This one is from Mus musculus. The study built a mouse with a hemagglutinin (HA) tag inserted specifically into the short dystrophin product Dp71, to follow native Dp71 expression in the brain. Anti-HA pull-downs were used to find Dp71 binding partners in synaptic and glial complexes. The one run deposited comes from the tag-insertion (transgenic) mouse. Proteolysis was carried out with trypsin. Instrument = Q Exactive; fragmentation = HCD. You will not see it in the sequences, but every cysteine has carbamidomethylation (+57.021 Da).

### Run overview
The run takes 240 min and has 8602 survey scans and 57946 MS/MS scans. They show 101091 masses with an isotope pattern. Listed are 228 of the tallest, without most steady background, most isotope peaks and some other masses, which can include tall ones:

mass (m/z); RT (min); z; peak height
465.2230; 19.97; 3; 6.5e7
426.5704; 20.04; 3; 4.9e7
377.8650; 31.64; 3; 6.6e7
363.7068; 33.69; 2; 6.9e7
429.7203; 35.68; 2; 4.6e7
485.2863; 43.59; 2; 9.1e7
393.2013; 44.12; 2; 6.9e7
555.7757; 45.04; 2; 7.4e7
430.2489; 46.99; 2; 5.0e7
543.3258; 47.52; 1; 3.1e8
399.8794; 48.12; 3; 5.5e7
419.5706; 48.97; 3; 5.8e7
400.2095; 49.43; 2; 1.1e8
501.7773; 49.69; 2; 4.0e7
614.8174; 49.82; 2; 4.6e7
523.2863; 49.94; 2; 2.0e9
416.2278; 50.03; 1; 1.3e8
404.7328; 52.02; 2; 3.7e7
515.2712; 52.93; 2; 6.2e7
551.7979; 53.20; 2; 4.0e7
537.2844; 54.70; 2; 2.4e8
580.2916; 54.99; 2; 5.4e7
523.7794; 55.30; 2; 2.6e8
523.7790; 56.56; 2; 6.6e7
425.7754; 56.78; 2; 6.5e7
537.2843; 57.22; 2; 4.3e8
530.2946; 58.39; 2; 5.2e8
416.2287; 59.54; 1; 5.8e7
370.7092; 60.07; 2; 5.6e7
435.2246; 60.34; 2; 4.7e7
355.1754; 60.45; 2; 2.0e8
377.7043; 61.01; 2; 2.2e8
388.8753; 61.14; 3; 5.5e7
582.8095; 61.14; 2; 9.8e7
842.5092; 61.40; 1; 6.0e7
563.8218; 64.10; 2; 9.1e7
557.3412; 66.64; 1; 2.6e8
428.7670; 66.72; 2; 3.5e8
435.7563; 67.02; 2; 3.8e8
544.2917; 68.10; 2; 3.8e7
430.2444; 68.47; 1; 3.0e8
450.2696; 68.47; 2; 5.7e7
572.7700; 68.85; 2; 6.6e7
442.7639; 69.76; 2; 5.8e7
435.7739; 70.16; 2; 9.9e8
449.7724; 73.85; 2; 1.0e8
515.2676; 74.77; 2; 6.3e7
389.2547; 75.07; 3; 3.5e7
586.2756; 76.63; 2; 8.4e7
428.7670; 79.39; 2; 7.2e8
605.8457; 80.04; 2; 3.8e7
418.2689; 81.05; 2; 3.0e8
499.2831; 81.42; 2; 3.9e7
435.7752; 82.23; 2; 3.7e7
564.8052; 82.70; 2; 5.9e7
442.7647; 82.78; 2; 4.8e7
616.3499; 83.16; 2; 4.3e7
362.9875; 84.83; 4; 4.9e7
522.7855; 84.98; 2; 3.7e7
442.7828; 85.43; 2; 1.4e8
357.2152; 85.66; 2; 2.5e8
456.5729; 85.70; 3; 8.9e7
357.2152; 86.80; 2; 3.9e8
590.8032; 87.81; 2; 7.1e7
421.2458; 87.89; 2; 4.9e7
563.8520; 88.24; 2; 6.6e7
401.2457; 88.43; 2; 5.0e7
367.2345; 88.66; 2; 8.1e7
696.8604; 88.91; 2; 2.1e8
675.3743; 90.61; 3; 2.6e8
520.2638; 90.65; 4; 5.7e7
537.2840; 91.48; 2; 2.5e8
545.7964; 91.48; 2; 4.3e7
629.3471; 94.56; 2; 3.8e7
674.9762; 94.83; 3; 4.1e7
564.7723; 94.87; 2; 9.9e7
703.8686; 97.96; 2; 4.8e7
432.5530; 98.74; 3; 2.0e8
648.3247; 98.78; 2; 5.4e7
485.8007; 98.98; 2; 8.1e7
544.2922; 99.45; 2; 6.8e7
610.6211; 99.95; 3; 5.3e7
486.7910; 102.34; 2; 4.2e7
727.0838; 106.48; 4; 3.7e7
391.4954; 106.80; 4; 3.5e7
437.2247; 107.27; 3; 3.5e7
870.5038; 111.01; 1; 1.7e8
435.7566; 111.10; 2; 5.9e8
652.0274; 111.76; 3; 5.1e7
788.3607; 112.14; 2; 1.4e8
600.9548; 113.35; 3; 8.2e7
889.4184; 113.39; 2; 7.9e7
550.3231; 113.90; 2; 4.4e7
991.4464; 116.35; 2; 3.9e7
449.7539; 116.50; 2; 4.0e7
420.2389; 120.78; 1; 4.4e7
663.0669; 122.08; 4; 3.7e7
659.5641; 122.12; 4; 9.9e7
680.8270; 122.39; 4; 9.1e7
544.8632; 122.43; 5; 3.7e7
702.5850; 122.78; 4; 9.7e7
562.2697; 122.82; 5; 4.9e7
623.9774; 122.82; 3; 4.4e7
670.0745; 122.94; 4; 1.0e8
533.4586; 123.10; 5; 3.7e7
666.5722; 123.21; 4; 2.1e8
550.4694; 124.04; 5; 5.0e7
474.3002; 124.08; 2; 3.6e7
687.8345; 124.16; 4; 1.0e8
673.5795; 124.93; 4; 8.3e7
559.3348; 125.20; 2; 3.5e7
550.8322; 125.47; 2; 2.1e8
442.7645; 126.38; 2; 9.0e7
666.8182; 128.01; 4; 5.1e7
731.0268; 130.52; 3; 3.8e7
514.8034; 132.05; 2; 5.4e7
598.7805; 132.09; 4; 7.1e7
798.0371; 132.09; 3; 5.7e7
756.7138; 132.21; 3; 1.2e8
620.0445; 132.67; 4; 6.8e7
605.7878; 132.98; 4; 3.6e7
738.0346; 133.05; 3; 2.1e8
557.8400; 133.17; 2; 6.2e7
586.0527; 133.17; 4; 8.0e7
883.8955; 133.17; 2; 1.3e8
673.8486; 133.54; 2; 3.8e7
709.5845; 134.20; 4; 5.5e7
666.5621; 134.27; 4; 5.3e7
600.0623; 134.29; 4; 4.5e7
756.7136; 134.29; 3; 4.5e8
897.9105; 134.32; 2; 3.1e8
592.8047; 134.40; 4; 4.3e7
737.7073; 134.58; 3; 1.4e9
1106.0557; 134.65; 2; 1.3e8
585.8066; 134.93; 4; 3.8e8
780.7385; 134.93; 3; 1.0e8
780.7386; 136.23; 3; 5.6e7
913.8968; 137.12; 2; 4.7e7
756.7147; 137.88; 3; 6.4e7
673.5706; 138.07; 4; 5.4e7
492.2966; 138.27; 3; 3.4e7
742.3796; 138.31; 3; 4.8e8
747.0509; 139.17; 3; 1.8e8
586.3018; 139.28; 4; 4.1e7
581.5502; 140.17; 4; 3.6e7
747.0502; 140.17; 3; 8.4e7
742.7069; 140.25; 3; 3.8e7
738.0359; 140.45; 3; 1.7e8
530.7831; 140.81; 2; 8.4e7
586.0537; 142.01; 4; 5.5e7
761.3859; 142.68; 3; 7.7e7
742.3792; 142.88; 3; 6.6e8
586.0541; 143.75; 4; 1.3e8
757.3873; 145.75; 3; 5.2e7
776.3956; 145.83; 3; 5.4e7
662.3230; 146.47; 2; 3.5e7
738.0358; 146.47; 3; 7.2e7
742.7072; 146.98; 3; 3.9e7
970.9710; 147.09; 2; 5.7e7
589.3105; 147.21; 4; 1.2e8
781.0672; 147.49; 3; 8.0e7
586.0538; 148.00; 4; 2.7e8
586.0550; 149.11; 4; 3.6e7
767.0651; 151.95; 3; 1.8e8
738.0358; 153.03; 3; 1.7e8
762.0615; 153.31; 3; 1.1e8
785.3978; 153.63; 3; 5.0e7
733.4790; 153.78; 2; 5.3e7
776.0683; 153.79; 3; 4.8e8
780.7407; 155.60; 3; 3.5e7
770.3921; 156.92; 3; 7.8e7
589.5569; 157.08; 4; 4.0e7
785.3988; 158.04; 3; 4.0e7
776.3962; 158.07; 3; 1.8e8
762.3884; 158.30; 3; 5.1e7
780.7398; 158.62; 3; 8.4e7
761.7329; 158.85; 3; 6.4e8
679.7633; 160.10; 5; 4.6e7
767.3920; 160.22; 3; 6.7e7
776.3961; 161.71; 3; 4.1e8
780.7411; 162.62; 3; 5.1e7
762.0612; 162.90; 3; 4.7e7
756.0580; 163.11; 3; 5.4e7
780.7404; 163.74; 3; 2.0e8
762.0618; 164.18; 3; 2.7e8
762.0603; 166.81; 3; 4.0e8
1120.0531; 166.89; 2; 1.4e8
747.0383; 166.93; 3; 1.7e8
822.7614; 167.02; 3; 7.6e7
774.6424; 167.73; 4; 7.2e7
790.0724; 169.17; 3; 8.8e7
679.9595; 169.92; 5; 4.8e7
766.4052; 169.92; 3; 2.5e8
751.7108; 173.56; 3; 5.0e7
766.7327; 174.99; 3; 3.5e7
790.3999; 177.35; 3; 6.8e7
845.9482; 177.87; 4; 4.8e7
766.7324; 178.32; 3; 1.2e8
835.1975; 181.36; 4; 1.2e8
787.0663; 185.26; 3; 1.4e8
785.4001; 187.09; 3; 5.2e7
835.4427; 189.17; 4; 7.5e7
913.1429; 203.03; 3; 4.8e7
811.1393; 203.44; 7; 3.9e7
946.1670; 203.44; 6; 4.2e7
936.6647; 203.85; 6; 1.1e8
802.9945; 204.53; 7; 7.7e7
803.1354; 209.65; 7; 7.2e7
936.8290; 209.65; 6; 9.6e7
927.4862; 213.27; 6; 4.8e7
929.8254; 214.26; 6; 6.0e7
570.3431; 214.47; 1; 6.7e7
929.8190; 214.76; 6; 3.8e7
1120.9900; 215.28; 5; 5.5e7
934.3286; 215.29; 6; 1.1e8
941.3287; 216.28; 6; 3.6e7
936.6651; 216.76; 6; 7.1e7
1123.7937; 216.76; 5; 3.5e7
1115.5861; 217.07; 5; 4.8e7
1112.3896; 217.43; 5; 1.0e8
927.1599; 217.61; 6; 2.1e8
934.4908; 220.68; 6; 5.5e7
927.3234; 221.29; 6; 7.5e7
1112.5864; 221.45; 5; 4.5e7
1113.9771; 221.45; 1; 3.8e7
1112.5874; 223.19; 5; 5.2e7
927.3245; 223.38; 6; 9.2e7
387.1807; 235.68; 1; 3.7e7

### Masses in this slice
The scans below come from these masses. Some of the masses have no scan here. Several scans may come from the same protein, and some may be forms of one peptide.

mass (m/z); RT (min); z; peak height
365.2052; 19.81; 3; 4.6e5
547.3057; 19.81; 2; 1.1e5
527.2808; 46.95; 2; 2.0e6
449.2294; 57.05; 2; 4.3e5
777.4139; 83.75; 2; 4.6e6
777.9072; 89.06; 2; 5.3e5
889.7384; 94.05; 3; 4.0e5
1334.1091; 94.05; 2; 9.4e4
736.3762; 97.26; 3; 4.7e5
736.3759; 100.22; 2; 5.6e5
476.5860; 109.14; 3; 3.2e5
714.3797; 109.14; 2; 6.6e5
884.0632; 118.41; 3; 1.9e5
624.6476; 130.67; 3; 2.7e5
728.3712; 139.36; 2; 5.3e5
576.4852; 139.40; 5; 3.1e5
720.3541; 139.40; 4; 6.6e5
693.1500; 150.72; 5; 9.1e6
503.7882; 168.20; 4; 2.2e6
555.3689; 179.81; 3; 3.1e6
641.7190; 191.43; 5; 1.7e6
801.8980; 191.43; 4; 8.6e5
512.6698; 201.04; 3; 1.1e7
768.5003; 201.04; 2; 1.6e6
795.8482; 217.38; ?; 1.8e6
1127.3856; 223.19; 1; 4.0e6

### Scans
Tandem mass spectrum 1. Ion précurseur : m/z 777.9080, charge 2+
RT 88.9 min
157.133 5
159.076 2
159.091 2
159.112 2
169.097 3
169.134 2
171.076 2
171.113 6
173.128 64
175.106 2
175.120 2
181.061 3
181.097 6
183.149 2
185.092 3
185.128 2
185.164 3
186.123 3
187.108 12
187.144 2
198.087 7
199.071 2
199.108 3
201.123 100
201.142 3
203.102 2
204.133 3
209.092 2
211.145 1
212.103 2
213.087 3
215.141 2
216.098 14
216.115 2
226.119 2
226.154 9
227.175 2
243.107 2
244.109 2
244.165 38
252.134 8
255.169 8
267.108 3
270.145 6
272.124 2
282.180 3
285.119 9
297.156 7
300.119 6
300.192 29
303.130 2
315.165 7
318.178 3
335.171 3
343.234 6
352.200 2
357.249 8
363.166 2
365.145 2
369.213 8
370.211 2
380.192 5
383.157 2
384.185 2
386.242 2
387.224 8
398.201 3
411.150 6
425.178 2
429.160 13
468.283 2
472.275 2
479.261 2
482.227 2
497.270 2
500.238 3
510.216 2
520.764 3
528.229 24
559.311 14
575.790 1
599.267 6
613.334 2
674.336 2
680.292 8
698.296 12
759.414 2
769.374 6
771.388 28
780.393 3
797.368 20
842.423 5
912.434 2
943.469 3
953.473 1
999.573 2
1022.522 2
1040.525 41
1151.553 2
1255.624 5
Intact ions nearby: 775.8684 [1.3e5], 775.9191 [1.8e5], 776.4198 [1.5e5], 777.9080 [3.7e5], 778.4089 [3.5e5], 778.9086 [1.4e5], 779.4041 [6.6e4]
Candidate sequences: {"SLVSQPTAPN(deam)SEVPK": "secure"}
Annotation:
159.112: VS-CO internal
169.097: AP internal
171.113: PT-CO internal
173.128: a2+
181.097: PT-H2O internal
185.092: PN(deam)-CO internal
187.108: VS internal
198.087: SQ-H2O internal
199.108: PT internal
201.123: b2+
213.087: PN(deam) internal
216.098: SQ internal
226.119: QP internal
226.154: y2-H2O+
244.165: y2+
252.134: PTA-H2O internal
270.145: PTA internal
282.180: b3-H2O+
297.156: VSQ-H2O internal
300.119: PN(deam)S internal
300.192: b3+
315.165: VSQ internal
343.234: y3+
369.213: b4-H2O+
387.224: b4+
398.201: QPTA internal
429.160: PN(deam)SE internal
472.275: y4+
482.227: PTAPN(deam) internal
497.270: b5-H2O+
520.764: y10++
528.229: PN(deam)SEV internal
559.311: y5+
575.790: y11-H2O++
674.336: y6+
771.388: y7+
842.423: y8+
943.469: y9+
1022.522: y10-H2O+
1040.525: y10+
1151.553: y11-NH3+
1255.624: y12+

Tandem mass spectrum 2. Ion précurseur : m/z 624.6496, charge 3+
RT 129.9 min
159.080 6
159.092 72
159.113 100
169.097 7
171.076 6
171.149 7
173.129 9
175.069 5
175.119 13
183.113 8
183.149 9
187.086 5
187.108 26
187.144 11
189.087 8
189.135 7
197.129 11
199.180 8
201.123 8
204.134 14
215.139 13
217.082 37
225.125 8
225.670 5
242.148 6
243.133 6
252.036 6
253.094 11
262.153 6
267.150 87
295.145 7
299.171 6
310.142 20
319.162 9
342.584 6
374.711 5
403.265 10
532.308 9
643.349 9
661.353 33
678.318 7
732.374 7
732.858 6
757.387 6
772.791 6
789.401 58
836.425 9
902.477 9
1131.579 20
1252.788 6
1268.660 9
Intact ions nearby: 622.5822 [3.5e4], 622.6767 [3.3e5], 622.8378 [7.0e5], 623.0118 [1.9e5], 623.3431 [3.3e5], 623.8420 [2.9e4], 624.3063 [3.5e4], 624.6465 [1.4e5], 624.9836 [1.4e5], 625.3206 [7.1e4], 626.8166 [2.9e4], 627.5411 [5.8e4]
Candidate sequences: {"FFPPDHTQLQEELTR(me)": "uncertain", "FFPPDHTQLQEE(me)LTR": "outside chance"}
Annotation for the leading candidate:
189.135: y1+
267.150: a2+
295.145: b2+
403.265: y3+
532.308: y4+
643.349: y5-H2O+
661.353: y5+
732.374: y12-NH3++
789.401: y6+
902.477: y7+
1131.579: y9+
1268.660: y10+

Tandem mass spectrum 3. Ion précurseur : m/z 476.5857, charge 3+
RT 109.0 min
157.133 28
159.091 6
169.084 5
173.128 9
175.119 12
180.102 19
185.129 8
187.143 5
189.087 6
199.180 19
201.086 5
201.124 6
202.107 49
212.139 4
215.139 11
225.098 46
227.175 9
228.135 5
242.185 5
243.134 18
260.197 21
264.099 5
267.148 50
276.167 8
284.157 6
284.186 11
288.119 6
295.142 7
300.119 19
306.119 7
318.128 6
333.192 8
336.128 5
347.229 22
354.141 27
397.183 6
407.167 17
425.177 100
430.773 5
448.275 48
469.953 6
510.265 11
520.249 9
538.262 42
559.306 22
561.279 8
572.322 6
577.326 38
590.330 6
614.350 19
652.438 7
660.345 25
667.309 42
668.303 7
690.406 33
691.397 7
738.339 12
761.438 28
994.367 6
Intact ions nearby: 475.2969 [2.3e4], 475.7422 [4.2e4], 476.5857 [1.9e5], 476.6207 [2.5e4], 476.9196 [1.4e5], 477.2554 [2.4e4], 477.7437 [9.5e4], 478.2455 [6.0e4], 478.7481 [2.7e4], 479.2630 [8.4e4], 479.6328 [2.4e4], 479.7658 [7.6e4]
Candidate sequences: {"HSEALEALETSIK": "secure"}
Annotation:
157.133: AL-CO internal
173.128: SI-CO internal
185.129: AL internal
189.087: TS internal
201.086: EA internal
201.124: SI internal
215.139: LE-CO internal
225.098: b2+
242.185: y2-H2O+
243.134: LE internal
260.197: y2+
288.119: SEA internal
300.119: ETS-H2O internal
318.128: ETS internal
336.128: b3-H2O+
347.229: y3+
354.141: b3+
397.183: a4+
407.167: b4-H2O+
425.177: b4+
448.275: y4+
510.265: a5+
520.249: b5-H2O+
538.262: b5+
559.306: y5-H2O+
577.326: y5+
667.309: b6+
690.406: y6+
738.339: b7+
761.438: y7+

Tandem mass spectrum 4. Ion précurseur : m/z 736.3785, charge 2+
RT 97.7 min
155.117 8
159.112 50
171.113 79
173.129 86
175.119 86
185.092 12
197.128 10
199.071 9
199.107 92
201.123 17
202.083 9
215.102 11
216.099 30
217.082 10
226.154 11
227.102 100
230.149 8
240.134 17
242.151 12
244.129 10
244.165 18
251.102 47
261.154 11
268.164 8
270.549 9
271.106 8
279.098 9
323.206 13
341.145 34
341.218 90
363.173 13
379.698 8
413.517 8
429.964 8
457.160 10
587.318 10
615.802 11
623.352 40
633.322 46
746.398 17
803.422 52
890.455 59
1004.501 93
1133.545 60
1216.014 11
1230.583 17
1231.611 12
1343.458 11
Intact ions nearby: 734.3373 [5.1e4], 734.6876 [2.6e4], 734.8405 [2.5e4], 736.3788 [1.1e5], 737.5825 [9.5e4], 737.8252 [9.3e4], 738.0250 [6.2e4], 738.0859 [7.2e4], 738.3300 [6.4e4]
Candidate sequences: {"LGAPENSGIS(fo)TLER": "favoured", "LGAPENSGIST(fo)LER": "outside chance"}
Annotation for the leading candidate:
171.113: b2+
175.119: y1+
242.151: b3+
341.145: PEN internal
615.802: y11++
633.322: y5+
746.398: y6+
803.422: y7+
890.455: y8+
1004.501: y9+
1133.545: y10+
1230.583: y11+

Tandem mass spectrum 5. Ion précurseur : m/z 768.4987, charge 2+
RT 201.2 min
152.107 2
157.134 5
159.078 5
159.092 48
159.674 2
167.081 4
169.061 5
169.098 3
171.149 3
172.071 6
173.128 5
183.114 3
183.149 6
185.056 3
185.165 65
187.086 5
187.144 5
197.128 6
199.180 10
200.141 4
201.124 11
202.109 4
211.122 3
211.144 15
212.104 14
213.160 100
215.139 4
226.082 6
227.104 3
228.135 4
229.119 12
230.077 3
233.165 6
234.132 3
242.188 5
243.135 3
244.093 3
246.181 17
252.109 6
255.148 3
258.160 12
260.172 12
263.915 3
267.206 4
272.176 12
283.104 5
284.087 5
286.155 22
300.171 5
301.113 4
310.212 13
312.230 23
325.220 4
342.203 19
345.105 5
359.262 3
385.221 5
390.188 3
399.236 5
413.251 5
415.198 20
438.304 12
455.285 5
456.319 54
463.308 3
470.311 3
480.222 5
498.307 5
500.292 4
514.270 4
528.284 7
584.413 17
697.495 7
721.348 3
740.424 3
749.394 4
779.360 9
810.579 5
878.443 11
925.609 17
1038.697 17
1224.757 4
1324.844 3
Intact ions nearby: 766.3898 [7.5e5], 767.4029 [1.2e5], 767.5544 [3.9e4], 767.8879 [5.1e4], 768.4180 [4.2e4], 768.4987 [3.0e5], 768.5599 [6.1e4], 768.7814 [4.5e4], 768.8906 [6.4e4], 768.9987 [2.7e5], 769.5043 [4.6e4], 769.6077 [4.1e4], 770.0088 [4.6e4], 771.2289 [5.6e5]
Candidate sequences: {"IVVWLDLLKPIVK": "secure"}
Annotation:
159.092: imm W
183.149: PI-CO internal
185.165: a2+
201.124: LD-CO internal
211.144: PI internal
213.160: b2+
229.119: LD internal
242.188: LK internal
246.181: y2+
258.160: VW-CO internal
272.176: WL-CO internal
286.155: VW internal
300.171: WL internal
310.212: PIV internal
312.230: b3+
342.203: LDL internal
359.262: y3+
385.221: VVW internal
415.198: WLD internal
438.304: y4-H2O+
455.285: LDLL internal
456.319: y4+
463.308: y8++
470.311: a4+
498.307: b4+
528.284: WLDL internal
584.413: y5+
697.495: y6+
810.579: y7+
925.609: y8+
1038.697: y9+
1224.757: y10+

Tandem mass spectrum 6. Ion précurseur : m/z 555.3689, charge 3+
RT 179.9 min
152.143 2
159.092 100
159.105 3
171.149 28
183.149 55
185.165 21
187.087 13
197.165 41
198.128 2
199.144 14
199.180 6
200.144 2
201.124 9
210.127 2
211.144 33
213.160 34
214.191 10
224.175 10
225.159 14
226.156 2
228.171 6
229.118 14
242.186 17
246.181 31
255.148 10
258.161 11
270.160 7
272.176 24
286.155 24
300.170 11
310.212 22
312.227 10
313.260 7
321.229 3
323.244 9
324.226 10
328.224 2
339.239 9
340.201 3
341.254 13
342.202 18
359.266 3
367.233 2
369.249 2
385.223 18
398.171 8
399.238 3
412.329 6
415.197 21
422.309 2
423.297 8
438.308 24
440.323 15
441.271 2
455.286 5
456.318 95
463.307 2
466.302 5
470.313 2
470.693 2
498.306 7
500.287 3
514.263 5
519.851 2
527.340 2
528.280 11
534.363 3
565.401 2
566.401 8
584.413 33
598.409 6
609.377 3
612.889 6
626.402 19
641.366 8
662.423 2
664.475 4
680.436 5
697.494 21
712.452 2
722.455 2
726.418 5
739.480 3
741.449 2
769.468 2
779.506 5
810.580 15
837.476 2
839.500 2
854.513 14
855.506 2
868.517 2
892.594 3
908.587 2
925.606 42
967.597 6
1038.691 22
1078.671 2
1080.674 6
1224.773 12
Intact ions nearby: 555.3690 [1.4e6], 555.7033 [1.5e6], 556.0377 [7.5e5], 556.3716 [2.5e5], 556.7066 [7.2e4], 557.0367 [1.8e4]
Compared with scan 5, the neutral mass is about 128.10 Da heavier. Recurring here: scan 5's y4+, y5+, y6+, y7+, y8+, y8++, y9+ and y10+. Shifted by that mass: scan 5's b2+ to 341.254 (b3+ here), b3+ to 440.323 (b4+ here), b4+ to 626.402 (b5+ here).
Candidate sequences: {"KIVVWLDLLKPIVK": "secure"}
Annotation:
159.092: imm W
171.149: VV-CO internal
183.149: PI-CO internal
185.165: IV-CO internal
199.144: VV internal
201.124: LD-CO internal
211.144: PI internal
213.160: IV internal
214.191: a2+
224.175: b2-H2O+
225.159: b2-NH3+
226.156: KP internal
228.171: y2-H2O+
229.118: LD internal
242.186: b2+
246.181: y2+
258.161: VW-CO internal
272.176: WL-CO internal
286.155: VW internal
300.170: WL internal
310.212: PIV internal
312.227: IVV internal
313.260: a3+
323.244: b3-H2O+
324.226: b3-NH3+
339.239: LKP internal
341.254: b3+
342.202: LDL internal
359.266: y3+
385.223: VVW internal
399.238: VWL internal
412.329: a4+
415.197: WLD internal
422.309: b4-H2O+
423.297: b4-NH3+
438.308: y4-H2O+
440.323: b4+
455.286: LDLL internal
456.318: y4+
463.307: y8++
498.306: IVVW internal
514.263: VWLD internal
519.851: y9++
528.280: WLDL internal
584.413: y5+
598.409: a5+
609.377: b5-NH3+
612.889: y10++
626.402: b5+
662.423: y11++
697.494: y6+
722.455: b6-NH3+
739.480: b6+
810.580: y7+
854.513: b7+
908.587: y8-NH3+
925.606: y8+
967.597: b8+
1038.691: y9+
1080.674: b9+
1224.773: y10+

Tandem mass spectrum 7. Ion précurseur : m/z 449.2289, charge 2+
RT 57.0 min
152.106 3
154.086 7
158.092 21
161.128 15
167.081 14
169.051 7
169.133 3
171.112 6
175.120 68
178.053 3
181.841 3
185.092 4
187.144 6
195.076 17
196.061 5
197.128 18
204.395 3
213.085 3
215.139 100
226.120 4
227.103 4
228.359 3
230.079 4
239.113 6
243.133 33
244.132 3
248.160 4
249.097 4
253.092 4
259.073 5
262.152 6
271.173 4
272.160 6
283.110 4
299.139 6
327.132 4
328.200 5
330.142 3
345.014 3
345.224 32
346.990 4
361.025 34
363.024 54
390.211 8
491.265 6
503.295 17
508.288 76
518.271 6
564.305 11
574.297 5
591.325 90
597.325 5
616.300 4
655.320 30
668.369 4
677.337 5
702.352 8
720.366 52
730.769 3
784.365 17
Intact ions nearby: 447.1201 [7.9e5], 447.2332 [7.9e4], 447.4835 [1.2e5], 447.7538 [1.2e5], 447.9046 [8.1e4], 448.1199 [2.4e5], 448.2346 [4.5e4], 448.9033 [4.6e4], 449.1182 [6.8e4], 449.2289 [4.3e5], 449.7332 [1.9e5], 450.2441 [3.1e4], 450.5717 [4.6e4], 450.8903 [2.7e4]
Candidate sequences: {"LEM(ox)YGIR": "secure"}
Annotation:
158.092: y1-NH3+
171.112: GI internal
175.120: y1+
215.139: a2+
243.133: b2+
271.173: y2-NH3+
328.200: y3-NH3+
345.224: y3+
491.265: y4-NH3+
508.288: y4+
591.325: y5-CH4SO+
655.320: y5+
720.366: y6-CH4SO+
784.365: y6+

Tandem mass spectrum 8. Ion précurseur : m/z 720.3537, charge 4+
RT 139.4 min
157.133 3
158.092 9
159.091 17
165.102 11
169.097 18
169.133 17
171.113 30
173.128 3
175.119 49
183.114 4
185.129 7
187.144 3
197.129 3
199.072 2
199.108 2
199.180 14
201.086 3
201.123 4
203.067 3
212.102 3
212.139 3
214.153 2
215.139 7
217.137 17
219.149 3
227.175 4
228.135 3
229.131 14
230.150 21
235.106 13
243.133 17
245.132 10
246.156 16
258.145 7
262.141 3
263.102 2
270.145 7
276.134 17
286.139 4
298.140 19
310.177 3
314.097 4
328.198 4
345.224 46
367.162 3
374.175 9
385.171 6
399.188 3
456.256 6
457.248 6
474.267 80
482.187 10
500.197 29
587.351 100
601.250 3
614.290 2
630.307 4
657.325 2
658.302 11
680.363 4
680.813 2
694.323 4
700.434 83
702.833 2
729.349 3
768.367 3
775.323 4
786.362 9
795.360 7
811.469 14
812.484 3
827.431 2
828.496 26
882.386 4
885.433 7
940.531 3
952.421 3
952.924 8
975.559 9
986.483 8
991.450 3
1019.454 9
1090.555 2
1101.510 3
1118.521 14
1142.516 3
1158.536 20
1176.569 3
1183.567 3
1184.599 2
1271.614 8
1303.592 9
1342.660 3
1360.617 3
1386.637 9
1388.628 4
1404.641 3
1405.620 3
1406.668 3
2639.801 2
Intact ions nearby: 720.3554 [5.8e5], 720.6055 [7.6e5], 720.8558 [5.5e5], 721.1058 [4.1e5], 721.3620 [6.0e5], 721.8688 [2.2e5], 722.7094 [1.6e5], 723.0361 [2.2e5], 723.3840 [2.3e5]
Candidate sequences: {"IMEFHHSHVGQTPAESDFQLLEVAR": "secure"}
Annotation:
158.092: y1-NH3+
169.097: PA internal
171.113: VA internal
175.119: y1+
199.108: TP internal
199.180: LL-CO internal
201.086: AE internal
203.067: SD internal
215.139: LE-CO internal
217.137: a2+
227.175: LL internal
229.131: y2-NH3+
235.106: DF-CO internal
243.133: LE internal
245.132: b2+
246.156: y2+
263.102: DF internal
270.145: TPA internal
276.134: FQ internal
298.140: PAE internal
328.198: y3-NH3+
345.224: y3+
374.175: b3+
385.171: PAES internal
399.188: TPAE internal
456.256: y4-H2O+
474.267: y4+
500.197: PAESD internal
587.351: y5+
630.307: a5+
658.302: b5+
700.434: y6+
702.833: b12++
795.360: b6+
811.469: y7-NH3+
828.496: y7+
882.386: b7+
952.421: b17++
975.559: y8+
991.450: a8+
1019.454: b8+
1118.521: b9+
1303.592: b11+
1386.637: b12-H2O+
1404.641: b12+

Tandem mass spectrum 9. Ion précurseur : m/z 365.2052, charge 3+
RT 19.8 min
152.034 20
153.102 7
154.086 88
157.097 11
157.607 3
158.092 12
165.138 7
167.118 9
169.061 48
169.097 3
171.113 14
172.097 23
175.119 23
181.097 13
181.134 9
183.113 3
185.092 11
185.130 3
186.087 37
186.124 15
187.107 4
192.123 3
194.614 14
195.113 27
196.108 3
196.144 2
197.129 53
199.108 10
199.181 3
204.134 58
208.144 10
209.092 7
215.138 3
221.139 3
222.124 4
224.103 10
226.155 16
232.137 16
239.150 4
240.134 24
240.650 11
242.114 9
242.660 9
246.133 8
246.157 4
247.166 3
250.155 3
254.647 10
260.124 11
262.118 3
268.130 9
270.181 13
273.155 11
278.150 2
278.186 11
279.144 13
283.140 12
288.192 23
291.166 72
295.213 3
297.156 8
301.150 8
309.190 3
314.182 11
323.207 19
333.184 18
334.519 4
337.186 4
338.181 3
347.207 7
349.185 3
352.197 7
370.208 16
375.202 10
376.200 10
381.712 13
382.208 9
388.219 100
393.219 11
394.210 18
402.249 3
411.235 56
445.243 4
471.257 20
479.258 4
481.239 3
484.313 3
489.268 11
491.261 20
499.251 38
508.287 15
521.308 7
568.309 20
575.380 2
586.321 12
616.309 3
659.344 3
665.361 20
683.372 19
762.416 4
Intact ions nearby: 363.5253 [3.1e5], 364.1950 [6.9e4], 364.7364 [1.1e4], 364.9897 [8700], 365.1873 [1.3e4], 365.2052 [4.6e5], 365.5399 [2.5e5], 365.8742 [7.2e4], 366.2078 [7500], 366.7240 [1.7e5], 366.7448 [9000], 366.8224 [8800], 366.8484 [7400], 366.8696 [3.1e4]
Candidate sequences: {"GQKPPPTPSGK": "secure"}
Annotation:
157.097: PS-CO internal
158.092: a2+
167.118: PP-CO internal
169.061: b2-NH3+
171.113: PT-CO internal
181.097: PT-H2O internal
185.092: PS internal
186.087: b2+
186.124: y2-H2O+
187.107: y2-NH3+
194.614: y4++
195.113: PP internal
199.108: PT internal
204.134: y2+
224.103: PSG-H2O internal
226.155: KP internal
242.114: PSG internal
246.133: b5-NH3++
254.647: b5++
273.155: y3-H2O+
291.166: y3+
297.156: b3-NH3+
314.182: b3+
323.207: KPP internal
333.184: y7-H2O++
370.208: y4-H2O+
381.712: y8-H2O++
388.219: y4+
394.210: b4-NH3+
411.235: b4+
471.257: y5-H2O+
489.268: y5+
491.261: b5-NH3+
508.287: b5+
568.309: y6-H2O+
586.321: y6+
665.361: y7-H2O+
683.372: y7+
762.416: y8-H2O+

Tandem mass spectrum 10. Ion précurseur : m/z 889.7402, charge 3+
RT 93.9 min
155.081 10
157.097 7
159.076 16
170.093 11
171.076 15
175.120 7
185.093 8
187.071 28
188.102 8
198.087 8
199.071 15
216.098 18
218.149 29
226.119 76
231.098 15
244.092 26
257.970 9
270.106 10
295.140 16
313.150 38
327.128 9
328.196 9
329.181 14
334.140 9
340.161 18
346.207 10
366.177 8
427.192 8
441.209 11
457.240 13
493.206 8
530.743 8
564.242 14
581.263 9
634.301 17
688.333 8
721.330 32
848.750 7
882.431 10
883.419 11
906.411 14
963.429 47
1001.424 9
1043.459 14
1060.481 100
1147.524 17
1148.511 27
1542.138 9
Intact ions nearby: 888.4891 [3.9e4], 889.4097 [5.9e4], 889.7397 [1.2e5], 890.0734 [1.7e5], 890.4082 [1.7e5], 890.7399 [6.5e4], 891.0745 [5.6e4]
Candidate sequences: {"QSPQSASLTFGEGTESPGGQSCQQAK": "probable"}
Annotation:
155.081: PG internal
157.097: SP-CO internal
159.076: SA internal
185.093: SP internal
187.071: GE internal
188.102: a2+
198.087: b2-H2O+
199.071: b2-NH3+
216.098: b2+
218.149: y2+
226.119: PQ internal
231.098: TE internal
244.092: GEG internal
295.140: b3-H2O+
313.150: b3+
328.196: y3-H2O+
329.181: y3-NH3+
334.140: FGE internal
340.161: PGGQ internal
346.207: y3+
427.192: PGGQS internal
441.209: b4+
457.240: y4-NH3+
530.743: y10++
581.263: b6-H2O+
634.301: y5+
721.330: y6+
882.431: b9-H2O+
883.419: b9-NH3+
906.411: y8+
963.429: y9+
1043.459: y10-NH3+
1060.481: y10+
1147.524: y11+

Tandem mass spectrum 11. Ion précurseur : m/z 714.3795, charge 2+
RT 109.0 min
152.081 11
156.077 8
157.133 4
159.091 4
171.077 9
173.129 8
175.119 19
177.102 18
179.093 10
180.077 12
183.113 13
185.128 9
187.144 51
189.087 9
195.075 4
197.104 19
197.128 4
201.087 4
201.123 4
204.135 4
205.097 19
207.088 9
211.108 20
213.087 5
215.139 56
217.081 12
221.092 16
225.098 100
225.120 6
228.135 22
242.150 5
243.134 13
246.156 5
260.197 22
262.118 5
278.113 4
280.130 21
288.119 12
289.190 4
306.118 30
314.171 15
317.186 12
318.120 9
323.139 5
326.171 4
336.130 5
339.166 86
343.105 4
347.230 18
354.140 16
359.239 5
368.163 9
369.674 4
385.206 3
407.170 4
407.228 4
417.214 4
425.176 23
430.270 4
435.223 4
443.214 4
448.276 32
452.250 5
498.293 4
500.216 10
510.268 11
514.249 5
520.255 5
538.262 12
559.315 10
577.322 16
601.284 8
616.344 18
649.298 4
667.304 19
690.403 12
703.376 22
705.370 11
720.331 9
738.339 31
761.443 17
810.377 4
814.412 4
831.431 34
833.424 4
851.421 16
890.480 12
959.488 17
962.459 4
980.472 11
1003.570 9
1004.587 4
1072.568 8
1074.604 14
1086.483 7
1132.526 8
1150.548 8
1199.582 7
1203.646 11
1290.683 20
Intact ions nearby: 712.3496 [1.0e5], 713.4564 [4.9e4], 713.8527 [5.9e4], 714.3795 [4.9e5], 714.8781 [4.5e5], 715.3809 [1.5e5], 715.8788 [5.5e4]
The same neutral mass as scan 3, at another charge and at about the same time. The peaks in common include scan 3's b6+, b7+, y2+, y3+, y4+, y5+, y6+ and y7+.
Candidate sequences: {"HSEALEALETSIK": "probable"}
Annotation:
197.104: a2+
207.088: b2-H2O+
225.098: b2+
260.197: y2+
288.119: SEA internal
314.171: EAL internal
336.130: b3-H2O+
347.230: y3+
354.140: b3+
369.674: b7++
385.206: ALEA internal
407.170: b4-H2O+
417.214: b8-H2O++
425.176: b4+
430.270: y4-H2O+
443.214: EALE internal
448.276: y4+
510.268: a5+
520.255: b5-H2O+
538.262: b5+
559.315: y5-H2O+
577.322: y5+
649.298: b6-H2O+
667.304: b6+
690.403: y6+
705.370: p-H2O++
720.331: b7-H2O+
738.339: b7+
761.443: y7+
833.424: b8-H2O+
851.421: b8+
890.480: y8+
962.459: b9-H2O+
980.472: b9+
1003.570: y9+
1074.604: y10+
1150.548: b11-H2O+
1203.646: y11+
1290.683: y12+

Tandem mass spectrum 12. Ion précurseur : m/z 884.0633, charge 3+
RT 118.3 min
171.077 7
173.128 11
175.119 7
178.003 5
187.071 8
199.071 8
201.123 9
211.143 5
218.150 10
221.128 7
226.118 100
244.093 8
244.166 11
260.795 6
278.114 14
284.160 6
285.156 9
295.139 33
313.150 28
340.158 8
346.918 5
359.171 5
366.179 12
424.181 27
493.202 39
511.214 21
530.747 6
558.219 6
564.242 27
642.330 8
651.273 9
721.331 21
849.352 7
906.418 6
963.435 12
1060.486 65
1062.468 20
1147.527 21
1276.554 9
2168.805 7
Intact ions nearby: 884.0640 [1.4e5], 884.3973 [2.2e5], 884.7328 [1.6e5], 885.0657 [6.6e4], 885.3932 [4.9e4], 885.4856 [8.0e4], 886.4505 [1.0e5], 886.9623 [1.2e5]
Compared with scan 10, this peptide measures about 17.03 Da lighter. Shared peaks include that scan's y2+, y6+, y8+, y9+, y10+, y10++ and y11+. Shifted by that mass: that scan's b2+ to 199.071, b4+ to 424.181.
Candidate sequences: {"(pyro)-QSPQSASLTFGEGTESPGGQSCQQAK": "probable"}
Annotation:
171.077: a2+
187.071: GE internal
199.071: b2+
201.123: y2-NH3+
218.150: y2+
226.118: PQ internal
244.093: GEG internal
278.114: b3-H2O+
295.139: SPQ-H2O internal
313.150: SPQ internal
424.181: b4+
493.202: b5-H2O+
511.214: b5+
530.747: y10++
564.242: b6-H2O+
651.273: b7-H2O+
721.331: y6+
906.418: y8+
963.435: y9+
1060.486: y10+
1147.527: y11+
1276.554: y12+

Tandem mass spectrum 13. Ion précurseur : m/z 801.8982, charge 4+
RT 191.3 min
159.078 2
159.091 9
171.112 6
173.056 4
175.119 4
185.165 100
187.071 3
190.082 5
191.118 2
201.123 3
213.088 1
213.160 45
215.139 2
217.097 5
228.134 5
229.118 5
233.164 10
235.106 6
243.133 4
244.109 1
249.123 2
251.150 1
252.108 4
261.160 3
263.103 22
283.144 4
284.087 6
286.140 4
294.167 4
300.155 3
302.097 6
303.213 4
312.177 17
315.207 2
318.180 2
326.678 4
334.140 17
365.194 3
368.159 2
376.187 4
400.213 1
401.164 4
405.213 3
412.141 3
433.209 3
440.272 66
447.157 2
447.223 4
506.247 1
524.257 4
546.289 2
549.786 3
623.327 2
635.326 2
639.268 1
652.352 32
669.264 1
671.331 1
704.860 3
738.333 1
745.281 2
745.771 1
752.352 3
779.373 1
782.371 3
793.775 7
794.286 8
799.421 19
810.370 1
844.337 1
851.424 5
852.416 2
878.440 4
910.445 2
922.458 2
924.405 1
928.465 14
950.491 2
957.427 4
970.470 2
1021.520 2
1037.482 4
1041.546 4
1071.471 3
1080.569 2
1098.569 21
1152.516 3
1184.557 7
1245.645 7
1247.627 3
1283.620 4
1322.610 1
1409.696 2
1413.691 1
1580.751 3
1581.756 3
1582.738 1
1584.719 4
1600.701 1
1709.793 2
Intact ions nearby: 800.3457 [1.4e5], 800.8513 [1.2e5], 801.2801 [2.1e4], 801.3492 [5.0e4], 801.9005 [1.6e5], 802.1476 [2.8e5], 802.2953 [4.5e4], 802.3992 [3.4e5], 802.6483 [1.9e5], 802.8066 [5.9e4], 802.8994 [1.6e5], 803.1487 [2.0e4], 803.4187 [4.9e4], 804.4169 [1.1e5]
Candidate sequences: {"VLFDAVCNHLNLVEGDYFGLEFPDHRK": "secure"}
Annotation:
159.078: DA-CO internal
171.112: AV internal
173.056: GD internal
185.165: a2+
187.071: DA internal
201.123: VE-CO internal
213.088: PD internal
213.160: b2+
215.139: LE-CO internal
228.134: LN internal
229.118: VE internal
233.164: LF-CO internal
235.106: FD-CO internal
243.133: LE internal
251.150: HL internal
252.108: NH internal
261.160: LF internal
263.103: FD internal
284.087: EGD-H2O internal
286.140: DAV internal
294.167: HR internal
300.155: GLE internal
302.097: EGD internal
303.213: y2+
318.180: FGL internal
326.678: y5++
334.140: FDA internal
365.194: NHL internal
368.159: YFG internal
376.187: LFD internal
400.213: y6++
401.164: VEGD internal
412.141: CNH internal
433.209: FDAV internal
440.272: y3+
447.223: LFDA internal
506.247: PDHR internal
546.289: b5+
549.786: y9++
623.327: y10++
635.326: y5-NH3+
652.352: y5+
704.860: y11++
782.371: y13-NH3++
799.421: y6+
910.445: y7-H2O+
928.465: y7+
1041.546: y8+
1080.569: y9-H2O+
1098.569: y9+
1245.645: y10+
1283.620: b11+
1580.751: y13+
1581.756: y13+ 13C
1709.793: y14+

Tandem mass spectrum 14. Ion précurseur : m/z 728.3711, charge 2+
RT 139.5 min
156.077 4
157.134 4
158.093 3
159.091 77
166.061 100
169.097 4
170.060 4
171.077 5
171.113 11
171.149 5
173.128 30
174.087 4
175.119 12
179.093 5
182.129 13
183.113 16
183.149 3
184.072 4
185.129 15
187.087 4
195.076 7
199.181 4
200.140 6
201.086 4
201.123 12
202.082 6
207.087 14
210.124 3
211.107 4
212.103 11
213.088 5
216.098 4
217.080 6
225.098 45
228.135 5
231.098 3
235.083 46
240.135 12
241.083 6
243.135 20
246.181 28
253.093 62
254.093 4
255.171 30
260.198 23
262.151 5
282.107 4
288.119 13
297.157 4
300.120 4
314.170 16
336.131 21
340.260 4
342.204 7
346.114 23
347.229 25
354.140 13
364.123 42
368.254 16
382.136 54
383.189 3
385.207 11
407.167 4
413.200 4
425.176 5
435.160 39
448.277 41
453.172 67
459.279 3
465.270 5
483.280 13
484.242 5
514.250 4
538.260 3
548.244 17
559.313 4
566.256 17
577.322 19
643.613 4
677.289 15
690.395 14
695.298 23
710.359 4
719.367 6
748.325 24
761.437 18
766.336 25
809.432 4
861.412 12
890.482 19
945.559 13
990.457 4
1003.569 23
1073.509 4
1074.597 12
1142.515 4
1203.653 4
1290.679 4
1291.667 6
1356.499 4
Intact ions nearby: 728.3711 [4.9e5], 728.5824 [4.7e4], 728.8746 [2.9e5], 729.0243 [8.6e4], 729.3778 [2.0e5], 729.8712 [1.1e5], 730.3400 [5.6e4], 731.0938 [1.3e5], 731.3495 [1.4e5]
Relative to scan 11, this peptide measures about 27.98 Da heavier. The peaks in common include that scan's y4+, y5+, y7+, y8+, y9+, y10+, y11+ and y12+. Shifted by that mass: scan 11's b5+ to 566.256, b6+ to 695.298, b7+ to 766.336.
Candidate sequences: {"(fo)-HSEALEALETSIK": "probable"}
Annotation:
157.134: AL-CO internal
166.061: b1+
173.128: SI-CO internal
183.113: SI-H2O internal
185.129: AL internal
201.086: EA internal
201.123: SI internal
213.088: ET-H2O internal
217.080: SE internal
225.098: a2+
231.098: ET internal
235.083: b2-H2O+
243.135: LE internal
253.093: b2+
260.198: y2+
288.119: SEA internal
314.170: EAL internal
347.229: y3+
354.140: a3+
364.123: b3-H2O+
382.136: b3+
385.207: ALEA internal
425.176: a4+
435.160: b4-H2O+
448.277: y4+
453.172: b4+
538.260: a5+
548.244: b5-H2O+
559.313: y5-H2O+
566.256: b5+
577.322: y5+
677.289: b6-H2O+
695.298: b6+
719.367: p-H2O++
748.325: b7-H2O+
761.437: y7+
766.336: b7+
861.412: b8-H2O+
890.482: y8+
990.457: b9-H2O+
1003.569: y9+
1074.597: y10+
1203.653: y11+
1290.679: y12+

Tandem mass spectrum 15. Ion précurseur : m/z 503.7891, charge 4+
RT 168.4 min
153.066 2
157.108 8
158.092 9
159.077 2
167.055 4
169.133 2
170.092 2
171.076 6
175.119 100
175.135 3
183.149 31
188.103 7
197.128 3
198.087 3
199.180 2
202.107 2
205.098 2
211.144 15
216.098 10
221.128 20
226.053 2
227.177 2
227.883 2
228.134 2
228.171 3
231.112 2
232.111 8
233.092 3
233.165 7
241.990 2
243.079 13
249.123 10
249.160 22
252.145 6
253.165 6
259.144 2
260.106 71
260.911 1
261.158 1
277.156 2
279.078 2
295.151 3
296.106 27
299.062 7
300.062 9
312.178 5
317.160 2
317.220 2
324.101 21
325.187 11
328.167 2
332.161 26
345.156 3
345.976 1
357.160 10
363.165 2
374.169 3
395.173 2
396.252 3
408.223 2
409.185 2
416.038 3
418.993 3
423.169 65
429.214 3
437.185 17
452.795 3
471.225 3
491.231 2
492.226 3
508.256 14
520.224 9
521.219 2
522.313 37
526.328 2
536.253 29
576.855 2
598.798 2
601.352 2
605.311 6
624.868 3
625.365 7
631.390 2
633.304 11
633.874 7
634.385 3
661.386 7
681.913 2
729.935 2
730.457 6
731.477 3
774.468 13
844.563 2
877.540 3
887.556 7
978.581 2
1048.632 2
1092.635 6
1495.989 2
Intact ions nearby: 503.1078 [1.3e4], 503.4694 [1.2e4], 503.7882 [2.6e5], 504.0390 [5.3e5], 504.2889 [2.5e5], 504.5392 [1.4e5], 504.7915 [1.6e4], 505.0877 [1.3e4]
Candidate sequences: {"VCYLPLNTFLLRPLHR": "secure"}
Annotation:
157.108: y1-H2O+
158.092: y1-NH3+
175.119: y1+
183.149: LP-CO internal
188.103: NT-CO internal
198.087: NT-H2O internal
199.180: LL-CO internal
211.144: LP internal
216.098: NT internal
221.128: TF-CO internal
227.177: LL internal
228.134: LN internal
231.112: TF-H2O internal
232.111: a2+
233.165: FL-CO internal
249.123: TF internal
249.160: YL-CO internal
260.106: b2+
261.158: FL internal
277.156: YL internal
295.151: y2-NH3+
296.106: CY-CO internal
312.178: y2+
324.101: CY internal
325.187: PLN internal
345.156: NTF-H2O internal
363.165: NTF internal
395.173: a3+
396.252: y6++
423.169: b3+
437.185: CYL internal
452.795: y7++
508.256: a4+
522.313: y4+
526.328: y8++
536.253: b4+
576.855: y9++
605.311: a5+
624.868: y10-H2O++
625.365: y10-NH3++
633.304: b5+
633.874: y10++
661.386: y5-NH3+
729.935: y12-H2O++
774.468: y6-NH3+
887.556: y7-NH3+

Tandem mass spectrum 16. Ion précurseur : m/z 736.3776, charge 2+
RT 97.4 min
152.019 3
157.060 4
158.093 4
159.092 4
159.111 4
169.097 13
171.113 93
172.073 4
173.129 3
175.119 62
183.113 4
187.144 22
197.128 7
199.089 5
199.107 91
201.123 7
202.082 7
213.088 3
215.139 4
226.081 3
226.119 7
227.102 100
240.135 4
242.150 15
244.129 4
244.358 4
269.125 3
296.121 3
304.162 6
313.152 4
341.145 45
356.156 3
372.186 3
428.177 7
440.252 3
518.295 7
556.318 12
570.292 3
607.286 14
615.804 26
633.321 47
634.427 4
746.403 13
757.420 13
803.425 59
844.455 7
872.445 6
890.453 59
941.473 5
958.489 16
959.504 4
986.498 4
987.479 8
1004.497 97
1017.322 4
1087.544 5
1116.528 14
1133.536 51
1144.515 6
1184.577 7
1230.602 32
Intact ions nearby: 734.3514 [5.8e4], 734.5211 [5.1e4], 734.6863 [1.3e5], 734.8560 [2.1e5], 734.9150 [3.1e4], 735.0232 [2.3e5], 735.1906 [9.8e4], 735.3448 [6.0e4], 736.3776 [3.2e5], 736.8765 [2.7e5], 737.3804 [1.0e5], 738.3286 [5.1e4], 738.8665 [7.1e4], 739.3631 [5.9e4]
Candidate sequences: {"LGAPENSGIS(fo)TLER": "probable"}
Annotation:
158.093: y1-NH3+
169.097: AP internal
171.113: b2+
175.119: y1+
187.144: TL-CO internal
197.128: TL-H2O internal
199.107: PE-CO internal
202.082: NS internal
215.139: TL internal
226.119: GAP internal
227.102: PE internal
242.150: b3+
304.162: y2+
341.145: PEN internal
372.186: NSGI internal
428.177: PENS internal
518.295: y4+
607.286: y11-NH3++
615.804: y11++
633.321: y5+
746.403: y6+
803.425: y7+
872.445: y8-H2O+
890.453: y8+
986.498: y9-H2O+
987.479: y9-NH3+
1004.497: y9+
1133.536: y10+
1230.602: y11+

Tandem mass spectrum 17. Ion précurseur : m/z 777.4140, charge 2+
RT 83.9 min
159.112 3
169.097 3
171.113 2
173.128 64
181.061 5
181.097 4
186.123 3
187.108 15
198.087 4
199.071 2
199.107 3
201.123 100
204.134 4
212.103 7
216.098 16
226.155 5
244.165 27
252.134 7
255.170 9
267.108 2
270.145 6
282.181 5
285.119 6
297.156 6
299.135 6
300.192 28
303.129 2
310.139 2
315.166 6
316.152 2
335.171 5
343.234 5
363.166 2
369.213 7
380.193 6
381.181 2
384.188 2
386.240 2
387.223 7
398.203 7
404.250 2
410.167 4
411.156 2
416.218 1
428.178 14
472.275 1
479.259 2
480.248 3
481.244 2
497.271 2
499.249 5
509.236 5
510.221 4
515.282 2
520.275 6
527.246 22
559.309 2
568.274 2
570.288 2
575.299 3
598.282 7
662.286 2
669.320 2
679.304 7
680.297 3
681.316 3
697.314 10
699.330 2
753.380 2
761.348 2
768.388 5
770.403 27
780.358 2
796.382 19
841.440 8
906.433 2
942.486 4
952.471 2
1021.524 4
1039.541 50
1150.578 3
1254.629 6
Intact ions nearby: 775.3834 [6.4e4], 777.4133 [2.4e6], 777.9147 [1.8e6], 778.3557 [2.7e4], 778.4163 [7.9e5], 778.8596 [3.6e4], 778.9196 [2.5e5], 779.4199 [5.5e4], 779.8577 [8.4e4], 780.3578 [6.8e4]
Relative to scan 1, this peptide measures about 0.99 Da lighter. The peaks in common include scan 1's b2+, b3+, b4+, y2+, y3+, y4+ and y5+. Moved by the same mass, divided by the ion's charge: that scan's y7+ to 770.403, y8+ to 841.440, y9+ to 942.486, y10+ to 1039.541, y10++ to 520.275.
Candidate sequences: {"SLVSQPTAPNSEVPK": "secure"}
Annotation:
159.112: VS-CO internal
169.097: AP internal
171.113: PT-CO internal
173.128: a2+
181.097: PT-H2O internal
187.108: VS internal
198.087: SQ-H2O internal
199.107: PT internal
201.123: b2+
212.103: PN internal
216.098: SQ internal
226.155: y2-H2O+
244.165: y2+
252.134: PTA-H2O internal
270.145: PTA internal
282.181: b3-H2O+
297.156: VSQ-H2O internal
299.135: PNS internal
300.192: b3+
315.166: VSQ internal
316.152: SEV internal
343.234: y3+
369.213: b4-H2O+
384.188: TAPN internal
387.223: b4+
398.203: QPTA internal
428.178: PNSE internal
472.275: y4+
497.271: b5-H2O+
515.282: b5+
520.275: y10++
527.246: PNSEV internal
559.309: y5+
568.274: PTAPNS internal
575.299: y11-H2O++
753.380: y7-NH3+
770.403: y7+
841.440: y8+
942.486: y9+
1021.524: y10-H2O+
1039.541: y10+
1150.578: y11-NH3+
1254.629: y12+

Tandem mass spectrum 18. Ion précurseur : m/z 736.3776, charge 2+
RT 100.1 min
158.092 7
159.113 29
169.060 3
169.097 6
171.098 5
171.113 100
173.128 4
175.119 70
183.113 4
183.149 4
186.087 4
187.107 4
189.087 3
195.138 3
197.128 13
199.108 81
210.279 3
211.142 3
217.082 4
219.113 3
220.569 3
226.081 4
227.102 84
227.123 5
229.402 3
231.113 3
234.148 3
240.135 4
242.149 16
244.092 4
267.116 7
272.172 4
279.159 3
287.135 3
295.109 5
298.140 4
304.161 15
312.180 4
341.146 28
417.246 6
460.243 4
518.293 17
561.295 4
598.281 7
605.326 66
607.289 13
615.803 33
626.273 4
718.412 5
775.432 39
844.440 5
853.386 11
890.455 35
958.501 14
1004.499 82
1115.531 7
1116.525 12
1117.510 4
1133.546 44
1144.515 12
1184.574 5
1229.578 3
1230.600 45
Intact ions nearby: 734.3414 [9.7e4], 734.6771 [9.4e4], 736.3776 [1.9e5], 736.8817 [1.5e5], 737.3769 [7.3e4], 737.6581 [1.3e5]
The same precursor as scan 16, but 3 min later. A modification may sit on another residue here, which would move the fragments between the two sites. The peaks in common include scan 16's y1+, y2+, y4+, y8+, y9+, y10+, y11+ and y11++.
Candidate sequences: {"LGAPENS(fo)GISTLER": "probable"}
Annotation:
158.092: y1-NH3+
169.097: AP internal
171.113: b2+
175.119: y1+
189.087: ST internal
199.108: PE-CO internal
226.081: EN-H2O internal
227.102: PE internal
242.149: b3+
244.092: EN internal
287.135: y2-NH3+
298.140: APE internal
304.161: y2+
341.146: PEN internal
417.246: y3+
518.293: y4+
605.326: y5+
607.289: y11-NH3++
615.803: y11++
718.412: y6+
775.432: y7+
890.455: y8+
1004.499: y9+
1115.531: y10-H2O+
1116.525: y10-NH3+
1133.546: y10+
1230.600: y11+

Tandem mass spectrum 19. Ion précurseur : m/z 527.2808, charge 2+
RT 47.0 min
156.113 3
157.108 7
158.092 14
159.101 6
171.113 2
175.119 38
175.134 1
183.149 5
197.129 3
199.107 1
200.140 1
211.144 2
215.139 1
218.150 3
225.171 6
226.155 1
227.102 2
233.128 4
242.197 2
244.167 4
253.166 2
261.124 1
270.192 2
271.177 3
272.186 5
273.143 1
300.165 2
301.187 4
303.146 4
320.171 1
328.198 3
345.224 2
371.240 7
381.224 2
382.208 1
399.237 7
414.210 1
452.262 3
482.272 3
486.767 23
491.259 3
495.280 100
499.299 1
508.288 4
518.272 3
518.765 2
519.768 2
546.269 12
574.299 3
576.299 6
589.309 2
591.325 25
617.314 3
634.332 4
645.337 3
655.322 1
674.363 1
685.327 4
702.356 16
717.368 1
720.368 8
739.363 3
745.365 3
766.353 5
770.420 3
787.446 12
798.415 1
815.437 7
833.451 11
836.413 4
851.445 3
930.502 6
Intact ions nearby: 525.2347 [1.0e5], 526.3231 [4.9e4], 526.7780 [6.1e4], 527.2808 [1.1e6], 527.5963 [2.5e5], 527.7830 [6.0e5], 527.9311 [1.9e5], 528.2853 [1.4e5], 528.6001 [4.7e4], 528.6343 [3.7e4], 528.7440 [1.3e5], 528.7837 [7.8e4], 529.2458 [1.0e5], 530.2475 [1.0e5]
Compared with scan 7, the neutral mass is about 156.10 Da heavier. The peaks in common include scan 7's y1+, y3+, y4+ and y5+. Moved by the same mass: that scan's b2+ to 399.237 (b3+ here).
Candidate sequences: {"RLEM(ox)YGIR": "secure"}
Annotation:
157.108: y1-H2O+
158.092: y1-NH3+
175.119: y1+
242.197: a2+
253.166: b2-NH3+
270.192: b2+
271.177: y2-NH3+
328.198: y3-NH3+
345.224: y3+
371.240: a3+
381.224: b3-H2O+
382.208: b3-NH3+
399.237: b3+
482.272: b4-CH4SO+
491.259: y4-NH3+
495.280: p-CH4SO++
508.288: y4+
518.272: p-H2O++
518.765: p-NH3++
546.269: b4+
591.325: y5-CH4SO+
645.337: b5-CH4SO+
655.322: y5+
702.356: b6-CH4SO+
720.368: y6-CH4SO+
766.353: b6+
815.437: b7-CH4SO+
833.451: y7-CH4SO+

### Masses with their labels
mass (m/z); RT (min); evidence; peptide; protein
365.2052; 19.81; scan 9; GQKPPPTPSGK; Farp1
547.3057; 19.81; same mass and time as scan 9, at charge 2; GQKPPPTPSGK; Farp1
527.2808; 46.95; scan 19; RLEM(ox)YGIR; Farp1
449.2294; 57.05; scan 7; LEM(ox)YGIR; Farp1 (or a close relative)
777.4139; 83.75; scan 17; SLVSQPTAPNSEVPK; Farp1
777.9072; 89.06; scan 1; SLVSQPTAPN(deam)SEVPK; Farp1
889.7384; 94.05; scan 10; QSPQSASLTFGEGTESPGGQSCQQAK; Farp1
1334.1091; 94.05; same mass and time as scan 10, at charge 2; QSPQSASLTFGEGTESPGGQSCQQAK; Farp1
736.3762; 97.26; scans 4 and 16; LGAPENSGIS(fo)TLER; Farp1
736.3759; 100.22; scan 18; LGAPENS(fo)GISTLER; Farp1
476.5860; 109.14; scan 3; HSEALEALETSIK; Farp1
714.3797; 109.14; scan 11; HSEALEALETSIK; Farp1
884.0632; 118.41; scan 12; (pyro)-QSPQSASLTFGEGTESPGGQSCQQAK; Farp1
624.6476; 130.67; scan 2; FFPPDHTQLQEELTR(me) (uncertain); Farp1, if the peptide is right
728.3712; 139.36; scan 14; (fo)-HSEALEALETSIK; Farp1
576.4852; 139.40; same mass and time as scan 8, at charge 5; IMEFHHSHVGQTPAESDFQLLEVAR; Farp1
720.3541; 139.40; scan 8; IMEFHHSHVGQTPAESDFQLLEVAR; Farp1
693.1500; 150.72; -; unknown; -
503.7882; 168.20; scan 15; VCYLPLNTFLLRPLHR; Farp1
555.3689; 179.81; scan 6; KIVVWLDLLKPIVK; Farp1
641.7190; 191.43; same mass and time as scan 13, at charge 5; VLFDAVCNHLNLVEGDYFGLEFPDHRK; Farp1
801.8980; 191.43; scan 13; VLFDAVCNHLNLVEGDYFGLEFPDHRK; Farp1
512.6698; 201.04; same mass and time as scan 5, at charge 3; IVVWLDLLKPIVK; Farp1
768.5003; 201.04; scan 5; IVVWLDLLKPIVK; Farp1
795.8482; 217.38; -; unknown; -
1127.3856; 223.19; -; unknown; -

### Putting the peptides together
- Scans 1, 3, 4, 5, 6, 7, 8, 9, 10, 11, 12, 13, 14, 15, 16, 17, 18 and 19: 12 peptides of FERM, ARHGEF and pleckstrin domain-containing protein 1 (Farp1, F8VPU2). These scans cover residues 14-38, 64-103, 196-228, 373-413, 647-659 and 676-691 of its 1048 residues. 1 of the peptides could also come from a close relative. Scan 2 may belong here too.